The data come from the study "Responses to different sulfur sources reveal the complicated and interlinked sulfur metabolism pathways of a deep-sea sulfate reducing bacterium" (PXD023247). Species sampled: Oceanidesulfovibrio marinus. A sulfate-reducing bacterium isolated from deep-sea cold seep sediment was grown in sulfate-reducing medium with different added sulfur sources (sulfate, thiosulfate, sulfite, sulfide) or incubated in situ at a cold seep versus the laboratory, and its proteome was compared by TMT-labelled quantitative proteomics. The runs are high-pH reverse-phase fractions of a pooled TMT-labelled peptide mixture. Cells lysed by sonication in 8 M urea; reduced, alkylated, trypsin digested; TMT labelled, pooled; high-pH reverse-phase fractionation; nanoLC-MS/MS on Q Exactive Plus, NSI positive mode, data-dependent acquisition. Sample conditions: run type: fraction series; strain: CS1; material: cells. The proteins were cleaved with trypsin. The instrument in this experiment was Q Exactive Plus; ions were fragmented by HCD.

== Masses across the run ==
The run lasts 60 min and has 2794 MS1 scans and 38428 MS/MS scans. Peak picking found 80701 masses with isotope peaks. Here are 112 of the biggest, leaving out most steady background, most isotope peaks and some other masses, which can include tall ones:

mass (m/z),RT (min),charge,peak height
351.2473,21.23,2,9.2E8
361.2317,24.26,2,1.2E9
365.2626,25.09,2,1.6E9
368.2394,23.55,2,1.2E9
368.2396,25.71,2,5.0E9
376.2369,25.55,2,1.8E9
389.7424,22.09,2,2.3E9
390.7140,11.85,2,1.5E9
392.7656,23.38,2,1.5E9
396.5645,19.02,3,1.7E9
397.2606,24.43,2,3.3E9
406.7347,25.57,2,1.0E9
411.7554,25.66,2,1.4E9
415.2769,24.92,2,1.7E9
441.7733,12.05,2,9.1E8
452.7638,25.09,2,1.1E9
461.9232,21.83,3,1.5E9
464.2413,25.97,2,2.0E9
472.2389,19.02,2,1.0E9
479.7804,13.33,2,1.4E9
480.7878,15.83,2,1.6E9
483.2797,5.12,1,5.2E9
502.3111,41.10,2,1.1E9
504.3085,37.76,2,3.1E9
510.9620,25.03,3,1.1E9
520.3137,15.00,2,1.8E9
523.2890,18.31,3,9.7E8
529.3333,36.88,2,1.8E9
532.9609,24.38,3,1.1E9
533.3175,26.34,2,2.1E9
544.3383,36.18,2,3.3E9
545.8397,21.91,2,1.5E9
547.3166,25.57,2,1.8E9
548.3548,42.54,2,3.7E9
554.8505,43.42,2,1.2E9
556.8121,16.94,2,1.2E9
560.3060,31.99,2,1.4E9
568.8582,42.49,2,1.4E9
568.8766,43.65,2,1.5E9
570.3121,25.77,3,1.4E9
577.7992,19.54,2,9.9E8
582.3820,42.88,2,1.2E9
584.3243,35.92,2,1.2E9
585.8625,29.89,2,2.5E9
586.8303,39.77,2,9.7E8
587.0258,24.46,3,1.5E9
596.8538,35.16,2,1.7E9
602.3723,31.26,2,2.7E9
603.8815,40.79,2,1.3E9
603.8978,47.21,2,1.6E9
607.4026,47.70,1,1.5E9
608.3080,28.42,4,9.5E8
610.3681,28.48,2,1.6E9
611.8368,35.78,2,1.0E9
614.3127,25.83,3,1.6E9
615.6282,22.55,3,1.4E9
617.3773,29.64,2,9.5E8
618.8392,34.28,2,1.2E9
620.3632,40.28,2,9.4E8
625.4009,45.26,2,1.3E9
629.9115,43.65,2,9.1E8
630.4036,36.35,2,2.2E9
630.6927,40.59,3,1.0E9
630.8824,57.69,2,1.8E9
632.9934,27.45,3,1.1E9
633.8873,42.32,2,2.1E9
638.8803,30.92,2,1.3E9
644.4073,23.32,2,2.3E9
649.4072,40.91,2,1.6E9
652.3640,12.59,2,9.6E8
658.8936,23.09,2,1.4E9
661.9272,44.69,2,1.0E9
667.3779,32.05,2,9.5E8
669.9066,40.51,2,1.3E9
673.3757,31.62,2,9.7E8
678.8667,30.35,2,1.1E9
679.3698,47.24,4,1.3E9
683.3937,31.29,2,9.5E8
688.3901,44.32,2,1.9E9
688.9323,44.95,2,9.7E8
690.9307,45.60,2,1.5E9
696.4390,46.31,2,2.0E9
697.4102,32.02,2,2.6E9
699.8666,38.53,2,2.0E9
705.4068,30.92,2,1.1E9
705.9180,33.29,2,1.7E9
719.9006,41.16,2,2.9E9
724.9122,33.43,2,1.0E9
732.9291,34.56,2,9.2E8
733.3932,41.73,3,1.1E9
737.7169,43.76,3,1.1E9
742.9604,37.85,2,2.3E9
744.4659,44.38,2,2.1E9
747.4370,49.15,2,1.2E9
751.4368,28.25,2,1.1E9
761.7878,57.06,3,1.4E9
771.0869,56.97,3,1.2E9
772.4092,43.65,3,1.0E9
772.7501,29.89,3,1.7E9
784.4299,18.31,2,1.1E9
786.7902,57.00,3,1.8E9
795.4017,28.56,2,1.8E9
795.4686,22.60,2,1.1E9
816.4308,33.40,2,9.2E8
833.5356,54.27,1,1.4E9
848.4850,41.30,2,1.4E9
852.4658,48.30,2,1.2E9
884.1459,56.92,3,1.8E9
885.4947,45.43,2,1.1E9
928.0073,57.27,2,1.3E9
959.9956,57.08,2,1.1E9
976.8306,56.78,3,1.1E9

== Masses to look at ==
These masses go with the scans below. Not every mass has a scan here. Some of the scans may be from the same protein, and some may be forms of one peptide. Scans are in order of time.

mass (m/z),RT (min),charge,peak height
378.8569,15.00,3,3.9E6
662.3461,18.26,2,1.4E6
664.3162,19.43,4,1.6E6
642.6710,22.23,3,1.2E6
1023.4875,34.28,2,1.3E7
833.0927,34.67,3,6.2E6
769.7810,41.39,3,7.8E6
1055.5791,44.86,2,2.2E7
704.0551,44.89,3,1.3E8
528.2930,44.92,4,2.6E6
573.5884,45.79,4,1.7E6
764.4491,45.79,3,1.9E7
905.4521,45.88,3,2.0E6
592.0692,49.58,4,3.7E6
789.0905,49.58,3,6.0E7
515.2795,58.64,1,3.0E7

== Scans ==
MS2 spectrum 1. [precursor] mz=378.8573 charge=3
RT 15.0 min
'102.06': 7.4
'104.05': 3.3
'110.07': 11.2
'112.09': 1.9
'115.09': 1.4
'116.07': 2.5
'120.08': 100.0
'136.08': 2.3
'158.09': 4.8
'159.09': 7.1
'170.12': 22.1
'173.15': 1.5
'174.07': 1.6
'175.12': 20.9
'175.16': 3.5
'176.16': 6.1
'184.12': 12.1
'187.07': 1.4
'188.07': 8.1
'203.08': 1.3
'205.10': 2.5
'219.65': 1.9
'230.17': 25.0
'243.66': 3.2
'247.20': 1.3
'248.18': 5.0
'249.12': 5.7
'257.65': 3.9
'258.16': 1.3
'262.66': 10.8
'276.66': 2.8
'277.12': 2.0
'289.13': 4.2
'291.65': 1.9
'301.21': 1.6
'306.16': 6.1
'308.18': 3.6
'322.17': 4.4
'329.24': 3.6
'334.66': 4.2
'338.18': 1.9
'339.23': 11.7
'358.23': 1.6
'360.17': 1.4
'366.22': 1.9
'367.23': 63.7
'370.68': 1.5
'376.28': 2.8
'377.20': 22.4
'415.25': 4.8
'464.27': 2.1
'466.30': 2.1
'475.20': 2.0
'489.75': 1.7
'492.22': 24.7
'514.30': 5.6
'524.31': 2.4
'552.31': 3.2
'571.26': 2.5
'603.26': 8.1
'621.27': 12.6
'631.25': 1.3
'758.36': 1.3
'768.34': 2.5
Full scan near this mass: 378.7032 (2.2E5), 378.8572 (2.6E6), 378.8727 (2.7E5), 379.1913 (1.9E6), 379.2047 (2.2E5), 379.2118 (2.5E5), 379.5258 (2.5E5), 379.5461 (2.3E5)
Peptide: [TMT6plex]-HFEDAMR (very strong)
Annotated peaks: imm E = 102.06, imm M = 104.05, imm H = 110.07, imm R-NH3 = 112.09, imm F = 120.08, y1-NH3 = 158.09, y1 = 175.12, b1(2+) = 184.12, int(DA) = 187.07, int(AM) = 203.08, cleaved tag = 230.17, int(FE-CO) = 249.12, b2(2+) = 257.65, int(FE) = 277.12, y2-NH3 = 289.13, y2 = 306.16, b3(2+) = 322.17, a1 = 339.23, y3-NH3 = 360.17, b1 = 367.23, b4-H2O(2+) = 370.68, y3 = 377.20, y4-NH3 = 475.20, y4 = 492.22, b2 = 514.30, y5-H2O = 603.26, y5 = 621.27, b4 = 758.36, y6 = 768.34

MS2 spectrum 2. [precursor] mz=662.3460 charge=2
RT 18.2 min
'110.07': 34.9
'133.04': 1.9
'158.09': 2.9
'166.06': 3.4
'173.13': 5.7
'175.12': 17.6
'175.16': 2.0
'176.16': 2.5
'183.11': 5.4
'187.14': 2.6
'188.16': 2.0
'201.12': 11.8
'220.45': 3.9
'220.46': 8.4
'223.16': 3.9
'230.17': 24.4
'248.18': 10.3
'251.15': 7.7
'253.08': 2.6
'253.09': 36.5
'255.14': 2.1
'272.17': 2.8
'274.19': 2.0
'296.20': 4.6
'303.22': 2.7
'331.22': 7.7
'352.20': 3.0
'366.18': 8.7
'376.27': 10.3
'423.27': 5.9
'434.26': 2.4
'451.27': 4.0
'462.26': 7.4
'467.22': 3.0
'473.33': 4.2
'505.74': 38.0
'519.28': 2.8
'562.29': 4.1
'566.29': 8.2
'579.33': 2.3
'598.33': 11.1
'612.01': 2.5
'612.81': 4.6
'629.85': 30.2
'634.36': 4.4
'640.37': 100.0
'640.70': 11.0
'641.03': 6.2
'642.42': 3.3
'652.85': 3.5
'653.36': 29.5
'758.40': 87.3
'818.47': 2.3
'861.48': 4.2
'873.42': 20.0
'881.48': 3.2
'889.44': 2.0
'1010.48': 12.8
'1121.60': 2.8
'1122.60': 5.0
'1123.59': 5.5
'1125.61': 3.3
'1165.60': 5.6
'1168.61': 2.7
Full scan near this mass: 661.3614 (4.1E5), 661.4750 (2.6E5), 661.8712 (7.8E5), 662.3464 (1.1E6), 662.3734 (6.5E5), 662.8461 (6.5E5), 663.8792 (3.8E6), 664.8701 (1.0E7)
Peptide: VTIHDPC[Carbamidomethyl]NIVR (very strong)
Annotated peaks: imm H = 110.07, imm C(cam) = 133.04, y1-NH3 = 158.09, a2 = 173.13, y1 = 175.12, b2-H2O = 183.11, b2 = 201.12, y2 = 274.19, b3-H2O = 296.20, int(TIH) = 352.20, int(IHD) = 366.18, a4 = 423.27, b4 = 451.27, int(TIHD) = 467.22, y8(2+) = 505.74, y9(2+) = 562.29, b5 = 566.29, y10(2+) = 612.81, y6 = 758.40, y7 = 873.42, y8 = 1010.48

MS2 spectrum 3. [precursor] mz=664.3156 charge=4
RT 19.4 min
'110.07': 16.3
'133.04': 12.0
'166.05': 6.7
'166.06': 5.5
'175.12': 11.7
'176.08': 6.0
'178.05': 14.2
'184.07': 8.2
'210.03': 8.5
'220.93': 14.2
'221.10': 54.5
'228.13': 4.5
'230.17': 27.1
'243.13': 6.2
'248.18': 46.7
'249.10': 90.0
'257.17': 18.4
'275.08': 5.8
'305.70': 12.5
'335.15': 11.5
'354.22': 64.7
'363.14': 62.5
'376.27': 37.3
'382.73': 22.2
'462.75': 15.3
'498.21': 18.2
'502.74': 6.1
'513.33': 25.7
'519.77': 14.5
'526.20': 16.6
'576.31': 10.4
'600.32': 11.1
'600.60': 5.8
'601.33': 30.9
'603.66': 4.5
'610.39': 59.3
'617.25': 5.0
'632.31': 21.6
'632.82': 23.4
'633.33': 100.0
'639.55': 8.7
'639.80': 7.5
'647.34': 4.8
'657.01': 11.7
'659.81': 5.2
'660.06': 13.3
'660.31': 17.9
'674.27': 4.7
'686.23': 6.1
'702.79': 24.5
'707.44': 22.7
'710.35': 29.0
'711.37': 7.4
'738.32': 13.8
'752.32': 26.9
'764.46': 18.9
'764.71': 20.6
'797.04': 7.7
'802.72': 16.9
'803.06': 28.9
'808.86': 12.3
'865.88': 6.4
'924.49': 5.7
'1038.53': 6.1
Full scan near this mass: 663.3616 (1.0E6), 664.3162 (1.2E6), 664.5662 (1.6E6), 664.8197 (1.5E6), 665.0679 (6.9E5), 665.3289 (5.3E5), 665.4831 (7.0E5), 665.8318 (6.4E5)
Peptide: [TMT6plex]-EHNYC[Carbamidomethyl]C[Carbamidomethyl]S[Dehydrated]AGGGVINC[Carbamidomethyl]GPPHK[TMT6plex] (weak) / [TMT6plex]-E[Dehydrated]HNYC[Carbamidomethyl]C[Carbamidomethyl]SAGGGVINC[Carbamidomethyl]GPPHK[TMT6plex] (very weak)
Positional isomers that this scan does not fully resolve.
Annotated peaks (best match): imm H = 110.07, imm C(cam) = 133.04, cleaved tag = 230.17, y2(2+) = 257.17, y3(2+) = 305.70, y4(2+) = 354.22, y1 = 376.27, y5(2+) = 382.73, y6(2+) = 462.75, y2 = 513.33, y7(2+) = 519.77, y8(2+) = 576.31, y3 = 610.39, b8(2+) = 617.25, precursor-H2O(4+) = 659.81, precursor-NH3(4+) = 660.06, precursor-NH3(4+) M+1 = 660.31, b10(2+) = 674.27, b11(2+) = 702.79, y4 = 707.44, b12(2+) = 752.32, y5 = 764.46, b13(2+) = 808.86, b14(2+) = 865.88, y6 = 924.49, y7 = 1038.53

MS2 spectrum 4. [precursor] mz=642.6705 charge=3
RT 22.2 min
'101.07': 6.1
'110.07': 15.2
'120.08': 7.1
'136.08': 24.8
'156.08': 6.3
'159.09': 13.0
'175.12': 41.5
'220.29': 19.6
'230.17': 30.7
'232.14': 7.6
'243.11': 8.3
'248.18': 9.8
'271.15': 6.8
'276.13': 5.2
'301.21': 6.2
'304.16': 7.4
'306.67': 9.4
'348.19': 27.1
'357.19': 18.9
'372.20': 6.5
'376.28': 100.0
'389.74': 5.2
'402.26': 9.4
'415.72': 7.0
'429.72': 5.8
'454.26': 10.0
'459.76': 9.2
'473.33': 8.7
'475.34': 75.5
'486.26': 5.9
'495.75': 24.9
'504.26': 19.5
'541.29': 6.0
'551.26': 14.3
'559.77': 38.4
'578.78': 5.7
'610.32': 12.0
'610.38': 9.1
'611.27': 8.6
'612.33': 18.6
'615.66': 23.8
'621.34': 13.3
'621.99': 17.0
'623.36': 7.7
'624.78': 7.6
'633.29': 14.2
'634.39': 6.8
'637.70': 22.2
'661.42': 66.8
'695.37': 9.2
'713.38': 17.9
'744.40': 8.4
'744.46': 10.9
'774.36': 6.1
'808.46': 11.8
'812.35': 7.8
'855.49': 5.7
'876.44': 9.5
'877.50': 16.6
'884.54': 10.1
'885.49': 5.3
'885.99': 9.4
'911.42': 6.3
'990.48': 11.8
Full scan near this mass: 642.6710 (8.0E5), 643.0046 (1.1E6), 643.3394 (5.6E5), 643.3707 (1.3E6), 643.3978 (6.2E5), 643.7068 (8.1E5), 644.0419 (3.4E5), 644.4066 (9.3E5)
Peptide: [TMT6plex]-SHSATYNQM[Oxidation]WVK[TMT6plex] (very strong)
Annotated peaks: imm Q = 101.07, imm H = 110.07, imm Y = 136.08, imm W = 159.09, cleaved tag = 230.17, int(NQ) = 243.11, b3(2+) = 271.15, b4(2+) = 306.67, b5-H2O(2+) = 348.19, b5(2+) = 357.19, y1 = 376.28, b6-H2O(2+) = 429.72, b2 = 454.26, y2 = 475.34, b7(2+) = 495.75, b3 = 541.29, b8-NH3(2+) = 551.26, b8(2+) = 559.77, b4 = 612.33, precursor-CH4SO(3+) = 621.34, b9-NH3(2+) = 624.78, b9(2+) = 633.29, y3 = 661.42, b5-H2O = 695.37, b5 = 713.38, y4-CH4SO = 744.46, y4 = 808.46, b6 = 876.44, b7 = 990.48

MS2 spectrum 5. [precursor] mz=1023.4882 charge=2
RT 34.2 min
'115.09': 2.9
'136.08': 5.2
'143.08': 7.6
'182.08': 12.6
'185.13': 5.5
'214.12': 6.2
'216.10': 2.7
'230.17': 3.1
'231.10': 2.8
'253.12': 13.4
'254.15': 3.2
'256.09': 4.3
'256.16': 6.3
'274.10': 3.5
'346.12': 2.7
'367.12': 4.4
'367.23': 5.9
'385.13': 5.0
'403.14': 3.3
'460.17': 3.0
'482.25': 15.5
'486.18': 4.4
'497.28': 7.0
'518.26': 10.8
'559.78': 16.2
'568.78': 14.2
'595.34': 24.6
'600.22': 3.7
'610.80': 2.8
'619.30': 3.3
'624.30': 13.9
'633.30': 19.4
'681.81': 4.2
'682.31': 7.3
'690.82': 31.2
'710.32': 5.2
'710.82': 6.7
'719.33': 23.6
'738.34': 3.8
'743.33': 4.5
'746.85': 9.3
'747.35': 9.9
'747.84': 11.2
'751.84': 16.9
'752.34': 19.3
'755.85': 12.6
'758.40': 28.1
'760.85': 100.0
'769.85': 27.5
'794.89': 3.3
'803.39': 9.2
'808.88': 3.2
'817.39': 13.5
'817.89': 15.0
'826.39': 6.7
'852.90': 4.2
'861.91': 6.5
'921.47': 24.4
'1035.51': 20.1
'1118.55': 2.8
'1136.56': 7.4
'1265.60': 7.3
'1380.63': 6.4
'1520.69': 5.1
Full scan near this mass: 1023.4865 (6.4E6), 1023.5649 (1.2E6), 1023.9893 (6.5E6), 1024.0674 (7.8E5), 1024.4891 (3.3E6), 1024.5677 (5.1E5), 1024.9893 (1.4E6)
Peptide: [TMT6plex]-HDIYYNTEDGTLAAAY (very strong)
Annotated peaks: int(AA-CO) = 115.09, imm Y = 136.08, int(AA) = 143.08, y1 = 182.08, int(LA) = 185.13, int(AAA) = 214.12, int(NT) = 216.10, cleaved tag = 230.17, int(TE) = 231.10, y2 = 253.12, int(DGT-H2O) = 256.09, int(LAA) = 256.16, int(DGT) = 274.10, int(TED) = 346.12, b1 = 367.23, int(TEDG) = 403.14, int(NTED) = 460.17, b2 = 482.25, b3 = 595.34, b8-H2O(2+) = 624.30, b8(2+) = 633.30, b9-H2O(2+) = 681.81, b9-NH3(2+) = 682.31, b9(2+) = 690.82, b10-H2O(2+) = 710.32, b10-NH3(2+) = 710.82, b10(2+) = 719.33, b4 = 758.40, b11-H2O(2+) = 760.85, b11(2+) = 769.85, b12-H2O(2+) = 817.39, b12-H2O(2+) M+1 = 817.89, b12(2+) = 826.39, b13-H2O(2+) = 852.90, b13(2+) = 861.91, b5 = 921.47, b6 = 1035.51, b7-H2O = 1118.55, b7 = 1136.56, b8 = 1265.60, b9 = 1380.63, b11-H2O = 1520.69

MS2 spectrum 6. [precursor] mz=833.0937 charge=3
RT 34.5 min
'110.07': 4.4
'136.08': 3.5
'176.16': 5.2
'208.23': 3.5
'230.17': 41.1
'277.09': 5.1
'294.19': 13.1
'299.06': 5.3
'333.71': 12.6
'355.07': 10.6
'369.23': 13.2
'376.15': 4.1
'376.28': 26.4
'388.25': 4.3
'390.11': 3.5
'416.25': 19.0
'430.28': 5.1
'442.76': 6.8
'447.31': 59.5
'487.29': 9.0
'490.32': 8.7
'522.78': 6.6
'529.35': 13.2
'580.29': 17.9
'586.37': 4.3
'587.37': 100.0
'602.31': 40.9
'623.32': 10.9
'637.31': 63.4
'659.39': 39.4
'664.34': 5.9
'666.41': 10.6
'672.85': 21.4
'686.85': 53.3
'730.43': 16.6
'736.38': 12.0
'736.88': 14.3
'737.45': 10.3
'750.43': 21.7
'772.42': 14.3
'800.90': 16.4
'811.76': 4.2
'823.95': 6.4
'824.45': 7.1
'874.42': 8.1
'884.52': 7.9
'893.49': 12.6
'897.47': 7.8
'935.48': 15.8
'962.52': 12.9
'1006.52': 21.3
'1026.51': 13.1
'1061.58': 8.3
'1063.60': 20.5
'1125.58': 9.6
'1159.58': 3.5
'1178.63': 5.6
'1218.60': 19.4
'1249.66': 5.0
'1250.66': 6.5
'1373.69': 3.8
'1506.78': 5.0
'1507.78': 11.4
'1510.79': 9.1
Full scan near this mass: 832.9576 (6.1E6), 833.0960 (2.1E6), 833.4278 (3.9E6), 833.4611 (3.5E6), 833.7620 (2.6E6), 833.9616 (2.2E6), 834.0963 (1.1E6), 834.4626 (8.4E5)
Peptide: [TMT6plex]-TVVHAFC[Carbamidomethyl]DNVVEM[Oxidation]YPNK[TMT6plex] (very strong)
Annotated peaks: imm H = 110.07, imm Y = 136.08, cleaved tag = 230.17, int(EM[Oxidation]) = 277.09, y3(2+) = 294.19, b4(2+) = 333.71, b5(2+) = 369.23, int(VEM[Oxidation]) = 376.15, y1 = 376.28, int(C[Carbamidomethyl]DN) = 390.11, b2 = 430.28, b6(2+) = 442.76, y2 = 490.32, b7(2+) = 522.78, b3 = 529.35, b8(2+) = 580.29, y3 = 587.37, b9(2+) = 637.31, b4 = 666.41, b10(2+) = 686.85, b11(2+) = 736.38, b11(2+) M+1 = 736.88, b5 = 737.45, y4 = 750.43, b12(2+) = 800.90, precursor-CH4SO(3+) = 811.76, b13(2+) = 874.42, b6 = 884.52, y5 = 897.47, y6-CH4SO = 962.52, y6 = 1026.51, y7-CH4SO = 1061.58, y7 = 1125.58, b8 = 1159.58

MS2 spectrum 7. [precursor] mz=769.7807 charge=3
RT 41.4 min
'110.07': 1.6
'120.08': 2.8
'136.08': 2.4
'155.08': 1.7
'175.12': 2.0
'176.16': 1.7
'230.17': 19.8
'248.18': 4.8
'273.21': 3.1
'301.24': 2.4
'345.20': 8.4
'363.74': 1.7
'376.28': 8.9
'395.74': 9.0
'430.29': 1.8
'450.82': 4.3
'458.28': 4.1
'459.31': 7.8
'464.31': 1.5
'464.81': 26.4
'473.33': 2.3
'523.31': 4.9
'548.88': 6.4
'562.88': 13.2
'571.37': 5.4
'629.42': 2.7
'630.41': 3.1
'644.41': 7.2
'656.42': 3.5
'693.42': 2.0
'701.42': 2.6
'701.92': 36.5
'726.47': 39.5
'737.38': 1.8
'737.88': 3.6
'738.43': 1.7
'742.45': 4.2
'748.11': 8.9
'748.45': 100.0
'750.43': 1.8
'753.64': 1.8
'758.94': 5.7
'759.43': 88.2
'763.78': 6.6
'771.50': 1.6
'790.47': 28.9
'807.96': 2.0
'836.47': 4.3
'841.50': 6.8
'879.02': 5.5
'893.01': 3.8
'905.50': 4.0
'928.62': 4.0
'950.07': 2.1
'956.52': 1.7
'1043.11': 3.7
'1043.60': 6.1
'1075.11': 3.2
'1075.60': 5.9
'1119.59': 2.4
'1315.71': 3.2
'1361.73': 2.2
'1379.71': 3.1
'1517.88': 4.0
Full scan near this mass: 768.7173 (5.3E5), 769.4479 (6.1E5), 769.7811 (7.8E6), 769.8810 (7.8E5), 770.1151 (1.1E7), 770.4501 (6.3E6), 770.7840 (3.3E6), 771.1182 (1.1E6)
Peptide: [TMT6plex]-DLLK[TMT6plex]PVYDDPGIM[Oxidation]K[TMT6plex] (very strong)
Annotated peaks: imm Y = 136.08, int(PG) = 155.08, cleaved tag = 230.17, b1 = 345.20, y5-CH4SO(2+) = 363.74, y1 = 376.28, y5(2+) = 395.74, a2 = 430.29, b2 = 458.28, y2-CH4SO = 459.31, b4(2+) = 464.81, y2 = 523.31, b6(2+) = 562.88, b3 = 571.37, y4-CH4SO = 629.42, b7(2+) = 644.41, y4 = 693.42, b8(2+) = 701.92, y5-CH4SO = 726.47, precursor-CH4SO(3+) = 748.45, b9-H2O(2+) = 750.43, b9(2+) = 759.43, precursor-H2O(3+) = 763.78, y5 = 790.47, b10(2+) = 807.96, b11(2+) = 836.47, y6-CH4SO = 841.50, b12(2+) = 893.01, y6 = 905.50, b4 = 928.62, y7-CH4SO = 956.52, y8-CH4SO = 1119.59, y10-CH4SO = 1315.71, y10 = 1379.71

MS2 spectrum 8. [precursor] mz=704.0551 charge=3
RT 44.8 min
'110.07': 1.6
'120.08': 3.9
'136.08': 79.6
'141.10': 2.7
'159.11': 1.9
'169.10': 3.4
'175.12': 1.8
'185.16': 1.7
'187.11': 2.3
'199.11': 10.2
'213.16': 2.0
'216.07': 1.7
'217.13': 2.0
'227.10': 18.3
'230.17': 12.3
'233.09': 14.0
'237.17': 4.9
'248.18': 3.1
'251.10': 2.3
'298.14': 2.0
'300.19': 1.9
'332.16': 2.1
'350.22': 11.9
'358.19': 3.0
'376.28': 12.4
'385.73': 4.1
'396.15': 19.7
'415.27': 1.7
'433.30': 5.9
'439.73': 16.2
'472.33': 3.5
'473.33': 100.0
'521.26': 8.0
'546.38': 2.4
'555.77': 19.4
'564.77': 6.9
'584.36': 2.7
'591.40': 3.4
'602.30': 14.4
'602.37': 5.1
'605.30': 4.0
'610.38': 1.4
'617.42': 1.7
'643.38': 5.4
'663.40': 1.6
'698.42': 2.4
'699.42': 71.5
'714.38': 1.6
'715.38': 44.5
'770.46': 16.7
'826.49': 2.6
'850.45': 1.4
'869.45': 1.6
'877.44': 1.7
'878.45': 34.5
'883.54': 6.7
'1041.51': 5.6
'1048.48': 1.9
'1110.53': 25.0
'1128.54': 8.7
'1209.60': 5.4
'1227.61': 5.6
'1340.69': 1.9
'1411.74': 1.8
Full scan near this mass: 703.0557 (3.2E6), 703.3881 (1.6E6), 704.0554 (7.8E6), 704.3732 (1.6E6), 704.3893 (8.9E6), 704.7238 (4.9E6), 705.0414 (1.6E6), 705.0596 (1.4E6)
Peptide: [TMT6plex]-EGADIYYSVIAPEPK[TMT6plex] (very strong)
Annotated peaks: imm Y = 136.08, int(AP-CO) = 141.10, int(SV-CO) = 159.11, int(AP) = 169.10, int(VI-CO) = 185.16, int(SV) = 187.11, int(PE-CO) = 199.11, int(VI) = 213.16, int(PE) = 227.10, cleaved tag = 230.17, int(YS-H2O) = 233.09, y2(2+) = 237.17, int(YS) = 251.10, int(APE) = 298.14, int(SVI) = 300.19, y4(2+) = 350.22, y1 = 376.28, y5(2+) = 385.73, y2 = 473.33, y3-H2O = 584.36, b4 = 602.30, y3 = 602.37, y4 = 699.42, b5 = 715.38, y5 = 770.46, a6 = 850.45, b6 = 878.45, y6 = 883.54, b7 = 1041.51, b8-H2O = 1110.53, b8 = 1128.54, b9-H2O = 1209.60, b9 = 1227.61, b10 = 1340.69, b11 = 1411.74

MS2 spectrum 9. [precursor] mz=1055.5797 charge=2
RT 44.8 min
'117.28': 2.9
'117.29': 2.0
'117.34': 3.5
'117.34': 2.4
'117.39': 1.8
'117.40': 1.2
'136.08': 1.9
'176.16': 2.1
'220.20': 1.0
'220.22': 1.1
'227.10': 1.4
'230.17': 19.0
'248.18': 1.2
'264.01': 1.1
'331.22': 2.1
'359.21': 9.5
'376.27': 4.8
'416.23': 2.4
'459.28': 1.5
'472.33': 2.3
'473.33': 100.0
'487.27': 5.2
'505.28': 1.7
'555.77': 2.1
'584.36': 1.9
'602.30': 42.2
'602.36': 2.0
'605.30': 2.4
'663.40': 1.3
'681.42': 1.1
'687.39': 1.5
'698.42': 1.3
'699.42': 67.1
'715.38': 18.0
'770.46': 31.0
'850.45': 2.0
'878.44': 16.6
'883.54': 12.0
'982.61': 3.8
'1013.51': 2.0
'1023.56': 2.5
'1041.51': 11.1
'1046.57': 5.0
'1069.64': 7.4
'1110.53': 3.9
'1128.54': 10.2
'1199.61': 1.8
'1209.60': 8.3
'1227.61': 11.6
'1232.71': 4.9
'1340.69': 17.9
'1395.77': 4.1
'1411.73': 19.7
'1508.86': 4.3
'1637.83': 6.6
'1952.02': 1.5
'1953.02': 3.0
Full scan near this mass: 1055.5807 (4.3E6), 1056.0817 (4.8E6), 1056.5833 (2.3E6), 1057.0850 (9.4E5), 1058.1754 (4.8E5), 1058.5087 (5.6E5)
Same neutral mass as scan 8, at another charge and at about the same time. Shared peaks include that scan's b10, b11, y1, y2, y3, y4, y5 and y6.
Peptide: [TMT6plex]-EGADIYYSVIAPEPK[TMT6plex] (very strong)
Annotated peaks: imm Y = 136.08, int(PE) = 227.10, cleaved tag = 230.17, a1 = 331.22, b1 = 359.21, y1 = 376.27, b2 = 416.23, a3 = 459.28, y2 = 473.33, b3 = 487.27, y3-H2O = 584.36, b4 = 602.30, y3 = 602.36, y4-H2O = 681.42, a5 = 687.39, y4 = 699.42, b5 = 715.38, y5 = 770.46, a6 = 850.45, b6 = 878.44, y6 = 883.54, y7 = 982.61, a7 = 1013.51, b7 = 1041.51, precursor-H2O(2+) = 1046.57, y8 = 1069.64, b8-H2O = 1110.53, b8 = 1128.54, a9 = 1199.61, b9-H2O = 1209.60, b9 = 1227.61, y9 = 1232.71, b10 = 1340.69, y10 = 1395.77, b11 = 1411.73, y11 = 1508.86, b13 = 1637.83

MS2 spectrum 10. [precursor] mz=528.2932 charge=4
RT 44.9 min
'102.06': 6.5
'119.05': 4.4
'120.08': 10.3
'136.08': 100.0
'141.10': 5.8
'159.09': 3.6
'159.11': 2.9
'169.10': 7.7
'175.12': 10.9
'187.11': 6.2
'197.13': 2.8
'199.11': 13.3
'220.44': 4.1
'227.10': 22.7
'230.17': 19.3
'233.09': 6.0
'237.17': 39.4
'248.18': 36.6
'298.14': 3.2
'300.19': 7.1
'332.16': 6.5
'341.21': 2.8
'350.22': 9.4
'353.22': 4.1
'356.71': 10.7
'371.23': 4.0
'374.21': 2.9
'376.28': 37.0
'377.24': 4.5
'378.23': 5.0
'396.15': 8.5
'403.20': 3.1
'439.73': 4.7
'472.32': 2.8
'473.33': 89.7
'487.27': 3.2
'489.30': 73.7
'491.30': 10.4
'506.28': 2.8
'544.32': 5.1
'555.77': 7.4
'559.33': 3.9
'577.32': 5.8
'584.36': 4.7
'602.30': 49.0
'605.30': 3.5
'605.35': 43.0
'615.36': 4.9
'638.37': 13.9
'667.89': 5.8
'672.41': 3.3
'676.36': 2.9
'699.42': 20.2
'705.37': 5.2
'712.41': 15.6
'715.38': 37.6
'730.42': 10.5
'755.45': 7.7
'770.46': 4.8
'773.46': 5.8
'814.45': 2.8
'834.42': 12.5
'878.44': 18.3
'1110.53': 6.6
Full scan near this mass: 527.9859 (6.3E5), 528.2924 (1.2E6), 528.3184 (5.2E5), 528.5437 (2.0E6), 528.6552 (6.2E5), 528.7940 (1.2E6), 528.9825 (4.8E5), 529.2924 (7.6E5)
Same neutral mass as scan 8, at another charge and at about the same time. Shared peaks include that scan's b5, b6, y1, y2, y2(2+), y4, y4(2+) and y5.
Peptide: [TMT6plex]-EGADIYYSVIAPEPK[TMT6plex] (very strong)
Annotated peaks: imm E = 102.06, imm Y = 136.08, int(AP-CO) = 141.10, int(SV-CO) = 159.11, int(AP) = 169.10, int(SV) = 187.11, int(PE-CO) = 199.11, int(PE) = 227.10, cleaved tag = 230.17, y2(2+) = 237.17, int(APE) = 298.14, int(SVI) = 300.19, y4-H2O(2+) = 341.21, y4(2+) = 350.22, int(SVIA) = 371.23, y1 = 376.28, y2 = 473.33, b3 = 487.27, y3-H2O = 584.36, b4 = 602.30, y4 = 699.42, b5 = 715.38, y5 = 770.46, b6 = 878.44, b8-H2O = 1110.53

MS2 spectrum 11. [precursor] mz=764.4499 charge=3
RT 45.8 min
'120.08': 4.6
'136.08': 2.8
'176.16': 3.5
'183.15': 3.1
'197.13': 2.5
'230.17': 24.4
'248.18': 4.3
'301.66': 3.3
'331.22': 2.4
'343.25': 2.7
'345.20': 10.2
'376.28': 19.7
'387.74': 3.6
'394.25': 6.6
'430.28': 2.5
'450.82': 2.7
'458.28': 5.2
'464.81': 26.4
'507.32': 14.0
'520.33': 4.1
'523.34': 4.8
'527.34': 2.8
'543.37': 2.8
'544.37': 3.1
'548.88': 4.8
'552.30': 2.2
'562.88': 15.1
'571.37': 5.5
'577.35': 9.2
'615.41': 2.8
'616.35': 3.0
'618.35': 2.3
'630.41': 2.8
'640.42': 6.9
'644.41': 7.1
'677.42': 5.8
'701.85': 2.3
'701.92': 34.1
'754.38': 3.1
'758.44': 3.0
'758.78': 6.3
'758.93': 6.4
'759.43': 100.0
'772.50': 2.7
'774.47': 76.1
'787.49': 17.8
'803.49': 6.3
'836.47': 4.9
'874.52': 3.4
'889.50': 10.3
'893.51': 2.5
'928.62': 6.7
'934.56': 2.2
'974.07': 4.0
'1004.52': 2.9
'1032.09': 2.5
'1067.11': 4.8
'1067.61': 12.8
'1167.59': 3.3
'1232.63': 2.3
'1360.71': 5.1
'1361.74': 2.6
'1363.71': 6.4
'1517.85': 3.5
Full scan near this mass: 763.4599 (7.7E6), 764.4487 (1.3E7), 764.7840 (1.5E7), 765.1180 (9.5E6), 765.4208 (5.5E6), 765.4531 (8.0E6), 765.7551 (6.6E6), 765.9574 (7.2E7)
Relative to scan 7, the neutral mass is about 15.99 Da lighter. Recurring here: scan 7's b4, b4(2+), b6(2+), b7(2+), b8(2+), b9(2+), b11(2+) and y1. Moved by the same mass, divided by the ion's charge: scan 7's y2 to 507.32, y4 to 677.42, y5 to 774.47, y5(2+) to 387.74, y6 to 889.50.
Peptide: [TMT6plex]-DLLK[TMT6plex]PVYDDPGIMK[TMT6plex] (very strong)
Annotated peaks: imm Y = 136.08, int(PV) = 197.13, cleaved tag = 230.17, b1 = 345.20, y1 = 376.28, y5(2+) = 387.74, a2 = 430.28, b2 = 458.28, b4(2+) = 464.81, y2 = 507.32, a3 = 543.37, b6(2+) = 562.88, b3 = 571.37, b7(2+) = 644.41, y4 = 677.42, b8(2+) = 701.92, precursor-H2O(3+) = 758.44, precursor-NH3(3+) = 758.78, b9(2+) = 759.43, y5 = 774.47, b11(2+) = 836.47, y6 = 889.50, b4 = 928.62, y13(2+) = 974.07, y7 = 1004.52, y8 = 1167.59, y10 = 1363.71, b9 = 1517.85
Apparently also in the isolation window: [TMT6plex]-TPVLYANDEQFPLGGSK[TMT6plex], charge 3, m/z 765.42; its peaks: y3 = 520.33, b3 = 527.34, y4 = 577.35, b4 = 640.42, y6 = 787.49, b5 = 803.49, b6 = 874.52, y7 = 934.56, b9 = 1232.63

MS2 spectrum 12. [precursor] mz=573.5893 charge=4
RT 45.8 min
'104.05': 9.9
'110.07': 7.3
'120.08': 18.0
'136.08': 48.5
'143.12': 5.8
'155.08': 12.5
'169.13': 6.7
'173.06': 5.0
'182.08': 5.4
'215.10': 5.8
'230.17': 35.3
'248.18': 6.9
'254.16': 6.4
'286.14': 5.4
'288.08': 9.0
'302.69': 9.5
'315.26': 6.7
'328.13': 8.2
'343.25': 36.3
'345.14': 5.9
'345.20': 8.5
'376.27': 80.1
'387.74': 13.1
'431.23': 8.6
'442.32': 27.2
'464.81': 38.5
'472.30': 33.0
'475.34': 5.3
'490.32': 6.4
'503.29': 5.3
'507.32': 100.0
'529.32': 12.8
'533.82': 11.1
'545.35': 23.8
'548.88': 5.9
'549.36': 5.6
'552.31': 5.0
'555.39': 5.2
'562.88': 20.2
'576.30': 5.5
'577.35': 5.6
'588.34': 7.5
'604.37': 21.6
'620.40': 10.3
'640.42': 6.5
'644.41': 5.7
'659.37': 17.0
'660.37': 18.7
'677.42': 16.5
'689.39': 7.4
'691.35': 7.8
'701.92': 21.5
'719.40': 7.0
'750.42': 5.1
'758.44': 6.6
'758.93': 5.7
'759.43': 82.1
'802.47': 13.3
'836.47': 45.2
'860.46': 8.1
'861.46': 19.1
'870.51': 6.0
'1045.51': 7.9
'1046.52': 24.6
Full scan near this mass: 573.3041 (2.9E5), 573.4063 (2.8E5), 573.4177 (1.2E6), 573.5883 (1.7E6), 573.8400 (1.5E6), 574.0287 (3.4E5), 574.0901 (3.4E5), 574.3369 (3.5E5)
The same neutral mass as scan 11, at another charge and at about the same time. Recurring here: that scan's b7(2+), b8(2+), b9(2+), b11(2+), y1, y2, y4 and y5(2+).
Peptide: [TMT6plex]-DLLK[TMT6plex]PVYDDPGIMK[TMT6plex] (very strong)
Annotated peaks: imm M = 104.05, imm Y = 136.08, int(PG) = 155.08, cleaved tag = 230.17, y2(2+) = 254.16, b1 = 345.20, y1 = 376.27, y5(2+) = 387.74, b4(2+) = 464.81, y2 = 507.32, b6(2+) = 562.88, y3 = 620.40, b7(2+) = 644.41, y4 = 677.42, b8(2+) = 701.92, b9-H2O(2+) = 750.42, b9(2+) = 759.43, b11(2+) = 836.47

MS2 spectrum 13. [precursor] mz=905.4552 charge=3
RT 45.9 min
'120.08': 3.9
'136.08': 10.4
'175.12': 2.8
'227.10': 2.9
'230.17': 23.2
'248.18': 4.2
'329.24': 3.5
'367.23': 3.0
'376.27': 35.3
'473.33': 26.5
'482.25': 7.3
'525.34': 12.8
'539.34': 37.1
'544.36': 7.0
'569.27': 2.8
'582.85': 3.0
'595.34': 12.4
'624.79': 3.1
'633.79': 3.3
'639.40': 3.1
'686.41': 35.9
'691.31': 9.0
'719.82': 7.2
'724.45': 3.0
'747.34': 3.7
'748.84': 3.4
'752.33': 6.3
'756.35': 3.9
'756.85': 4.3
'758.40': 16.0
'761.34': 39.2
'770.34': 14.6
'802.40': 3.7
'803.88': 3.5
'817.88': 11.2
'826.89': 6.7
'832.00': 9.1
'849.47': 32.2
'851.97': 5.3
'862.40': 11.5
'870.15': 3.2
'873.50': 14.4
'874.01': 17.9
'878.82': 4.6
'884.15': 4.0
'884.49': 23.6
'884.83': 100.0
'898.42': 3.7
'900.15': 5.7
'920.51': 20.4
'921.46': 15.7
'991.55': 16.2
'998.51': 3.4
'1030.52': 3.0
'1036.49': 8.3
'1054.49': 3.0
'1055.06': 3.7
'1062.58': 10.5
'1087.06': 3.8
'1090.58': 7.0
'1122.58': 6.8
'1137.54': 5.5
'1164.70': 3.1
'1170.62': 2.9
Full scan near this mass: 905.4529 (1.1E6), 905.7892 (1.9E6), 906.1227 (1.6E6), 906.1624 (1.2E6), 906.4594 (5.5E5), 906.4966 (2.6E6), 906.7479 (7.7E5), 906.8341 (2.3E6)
Relative to scan 5, this peptide measures about 668.38 Da heavier. Recurring here: that scan's b1, b2, b3, b4 and b5.
Peptide: [TMT6plex]-HDIYYN[Deamidated]TEDGTLAAAYFYK[TMT6plex] (very strong)
Annotated peaks: imm F = 120.08, imm Y = 136.08, cleaved tag = 230.17, b1 = 367.23, y1 = 376.27, b2 = 482.25, y2 = 539.34, b7(2+) = 569.27, b3 = 595.34, b8-H2O(2+) = 624.79, b8(2+) = 633.79, y3 = 686.41, b9(2+) = 691.31, b10(2+) = 719.82, b4 = 758.40, b11-H2O(2+) = 761.34, b11(2+) = 770.34, b12-H2O(2+) = 817.88, b12(2+) = 826.89, y4 = 849.47, b13(2+) = 862.40, y5 = 920.51, b5 = 921.46, y6 = 991.55, b6 = 1036.49, y7 = 1062.58, b7 = 1137.54

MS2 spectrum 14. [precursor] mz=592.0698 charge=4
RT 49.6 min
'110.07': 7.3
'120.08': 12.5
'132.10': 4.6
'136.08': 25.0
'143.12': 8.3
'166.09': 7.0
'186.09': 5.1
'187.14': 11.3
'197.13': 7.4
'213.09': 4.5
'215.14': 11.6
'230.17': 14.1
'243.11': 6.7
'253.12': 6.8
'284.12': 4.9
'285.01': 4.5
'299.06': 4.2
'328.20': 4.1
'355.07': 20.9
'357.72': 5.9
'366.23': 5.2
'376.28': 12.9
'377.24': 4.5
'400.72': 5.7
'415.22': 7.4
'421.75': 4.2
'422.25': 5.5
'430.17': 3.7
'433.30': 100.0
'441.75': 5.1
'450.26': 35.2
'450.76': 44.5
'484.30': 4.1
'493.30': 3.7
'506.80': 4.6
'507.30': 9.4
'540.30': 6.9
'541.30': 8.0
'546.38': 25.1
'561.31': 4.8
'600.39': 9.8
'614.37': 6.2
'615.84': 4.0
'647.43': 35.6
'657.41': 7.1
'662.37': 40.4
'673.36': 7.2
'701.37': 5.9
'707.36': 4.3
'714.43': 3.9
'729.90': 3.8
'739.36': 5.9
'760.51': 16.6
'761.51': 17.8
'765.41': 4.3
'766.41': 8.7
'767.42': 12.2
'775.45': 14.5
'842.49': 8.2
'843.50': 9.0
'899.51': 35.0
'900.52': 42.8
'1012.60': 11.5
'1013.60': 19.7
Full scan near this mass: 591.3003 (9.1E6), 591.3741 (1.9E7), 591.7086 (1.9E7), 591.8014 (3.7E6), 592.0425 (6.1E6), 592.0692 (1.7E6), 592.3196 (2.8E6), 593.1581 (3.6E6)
Peptide: [TMT6plex]-FLGDIIYEHM[Oxidation]EK[TMT6plex]PDAI (strong)
Annotated peaks: imm H = 110.07, imm F = 120.08, y1 = 132.10, imm Y = 136.08, cleaved tag = 230.17, b1 = 377.24, y4 = 415.22, b4 = 662.37, y10-CH4SO(2+) = 707.36, y10(2+) = 739.36, b5 = 775.45
Apparently also in the isolation window: [TMT6plex]-LSGLGGQGIITLGK[TMT6plex], charge 3, m/z 591.37; its peaks: y1 = 376.28, y2 = 433.30, y3 = 546.38, b4 = 600.39, y4 = 647.43, b5 = 657.41, b6 = 714.43, y5 = 760.51, b7 = 842.49, b8 = 899.51, b9 = 1012.60

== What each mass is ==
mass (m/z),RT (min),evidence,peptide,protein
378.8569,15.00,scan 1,[TMT6plex]-HFEDAMR,(Fe-S)-binding protein (A0A6P1ZGE9)
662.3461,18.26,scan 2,VTIHDPC[Carbamidomethyl]NIVR,(Fe-S)-binding protein (A0A6P1ZGE9)
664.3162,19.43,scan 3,[TMT6plex]-EHNYC[Carbamidomethyl]C[Carbamidomethyl]S[Dehydrated]AGGGVINC[Carbamidomethyl]GPPHK[TMT6plex] (site uncertain),(Fe-S)-binding protein (A0A6P1ZGE9)
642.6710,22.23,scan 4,[TMT6plex]-SHSATYNQM[Oxidation]WVK[TMT6plex],(Fe-S)-binding protein (A0A6P1ZGE9)
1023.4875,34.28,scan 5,[TMT6plex]-HDIYYNTEDGTLAAAY,adk
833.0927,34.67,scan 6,[TMT6plex]-TVVHAFC[Carbamidomethyl]DNVVEM[Oxidation]YPNK[TMT6plex],(Fe-S)-binding protein (A0A6P1ZGE9)
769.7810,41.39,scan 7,[TMT6plex]-DLLK[TMT6plex]PVYDDPGIM[Oxidation]K[TMT6plex],(Fe-S)-binding protein (A0A6P1ZGE9)
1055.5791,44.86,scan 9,[TMT6plex]-EGADIYYSVIAPEPK[TMT6plex],(Fe-S)-binding protein (A0A6P1ZGE9)
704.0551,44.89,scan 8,[TMT6plex]-EGADIYYSVIAPEPK[TMT6plex],(Fe-S)-binding protein (A0A6P1ZGE9)
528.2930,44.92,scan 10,[TMT6plex]-EGADIYYSVIAPEPK[TMT6plex],(Fe-S)-binding protein (A0A6P1ZGE9)
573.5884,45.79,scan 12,[TMT6plex]-DLLK[TMT6plex]PVYDDPGIMK[TMT6plex],(Fe-S)-binding protein (A0A6P1ZGE9)
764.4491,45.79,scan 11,[TMT6plex]-DLLK[TMT6plex]PVYDDPGIMK[TMT6plex],(Fe-S)-binding protein (A0A6P1ZGE9)
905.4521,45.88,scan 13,[TMT6plex]-HDIYYN[Deamidated]TEDGTLAAAYFYK[TMT6plex],adk
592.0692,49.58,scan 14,[TMT6plex]-FLGDIIYEHM[Oxidation]EK[TMT6plex]PDAI,(Fe-S)-binding protein (A0A6P1ZGE9)
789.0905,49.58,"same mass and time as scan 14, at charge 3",[TMT6plex]-FLGDIIYEHM[Oxidation]EK[TMT6plex]PDAI,(Fe-S)-binding protein (A0A6P1ZGE9)
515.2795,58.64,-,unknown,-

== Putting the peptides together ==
- Scans 1, 2, 3, 4, 6, 7, 8, 9, 10, 11, 12 and 14: 8 peptides of (Fe-S)-binding protein (DQK91_09065, A0A6P1ZGE9). These scans cover residues 14-27, 161-172, 201-215, 265-271, 332-342, 352-388 and 436-451 of its 451 residues.
- Scans 5 and 13: 2 peptides of Adenylate kinase (adk, A0A6P1ZIH6). These scans cover residues 174-192 of its 223 residues.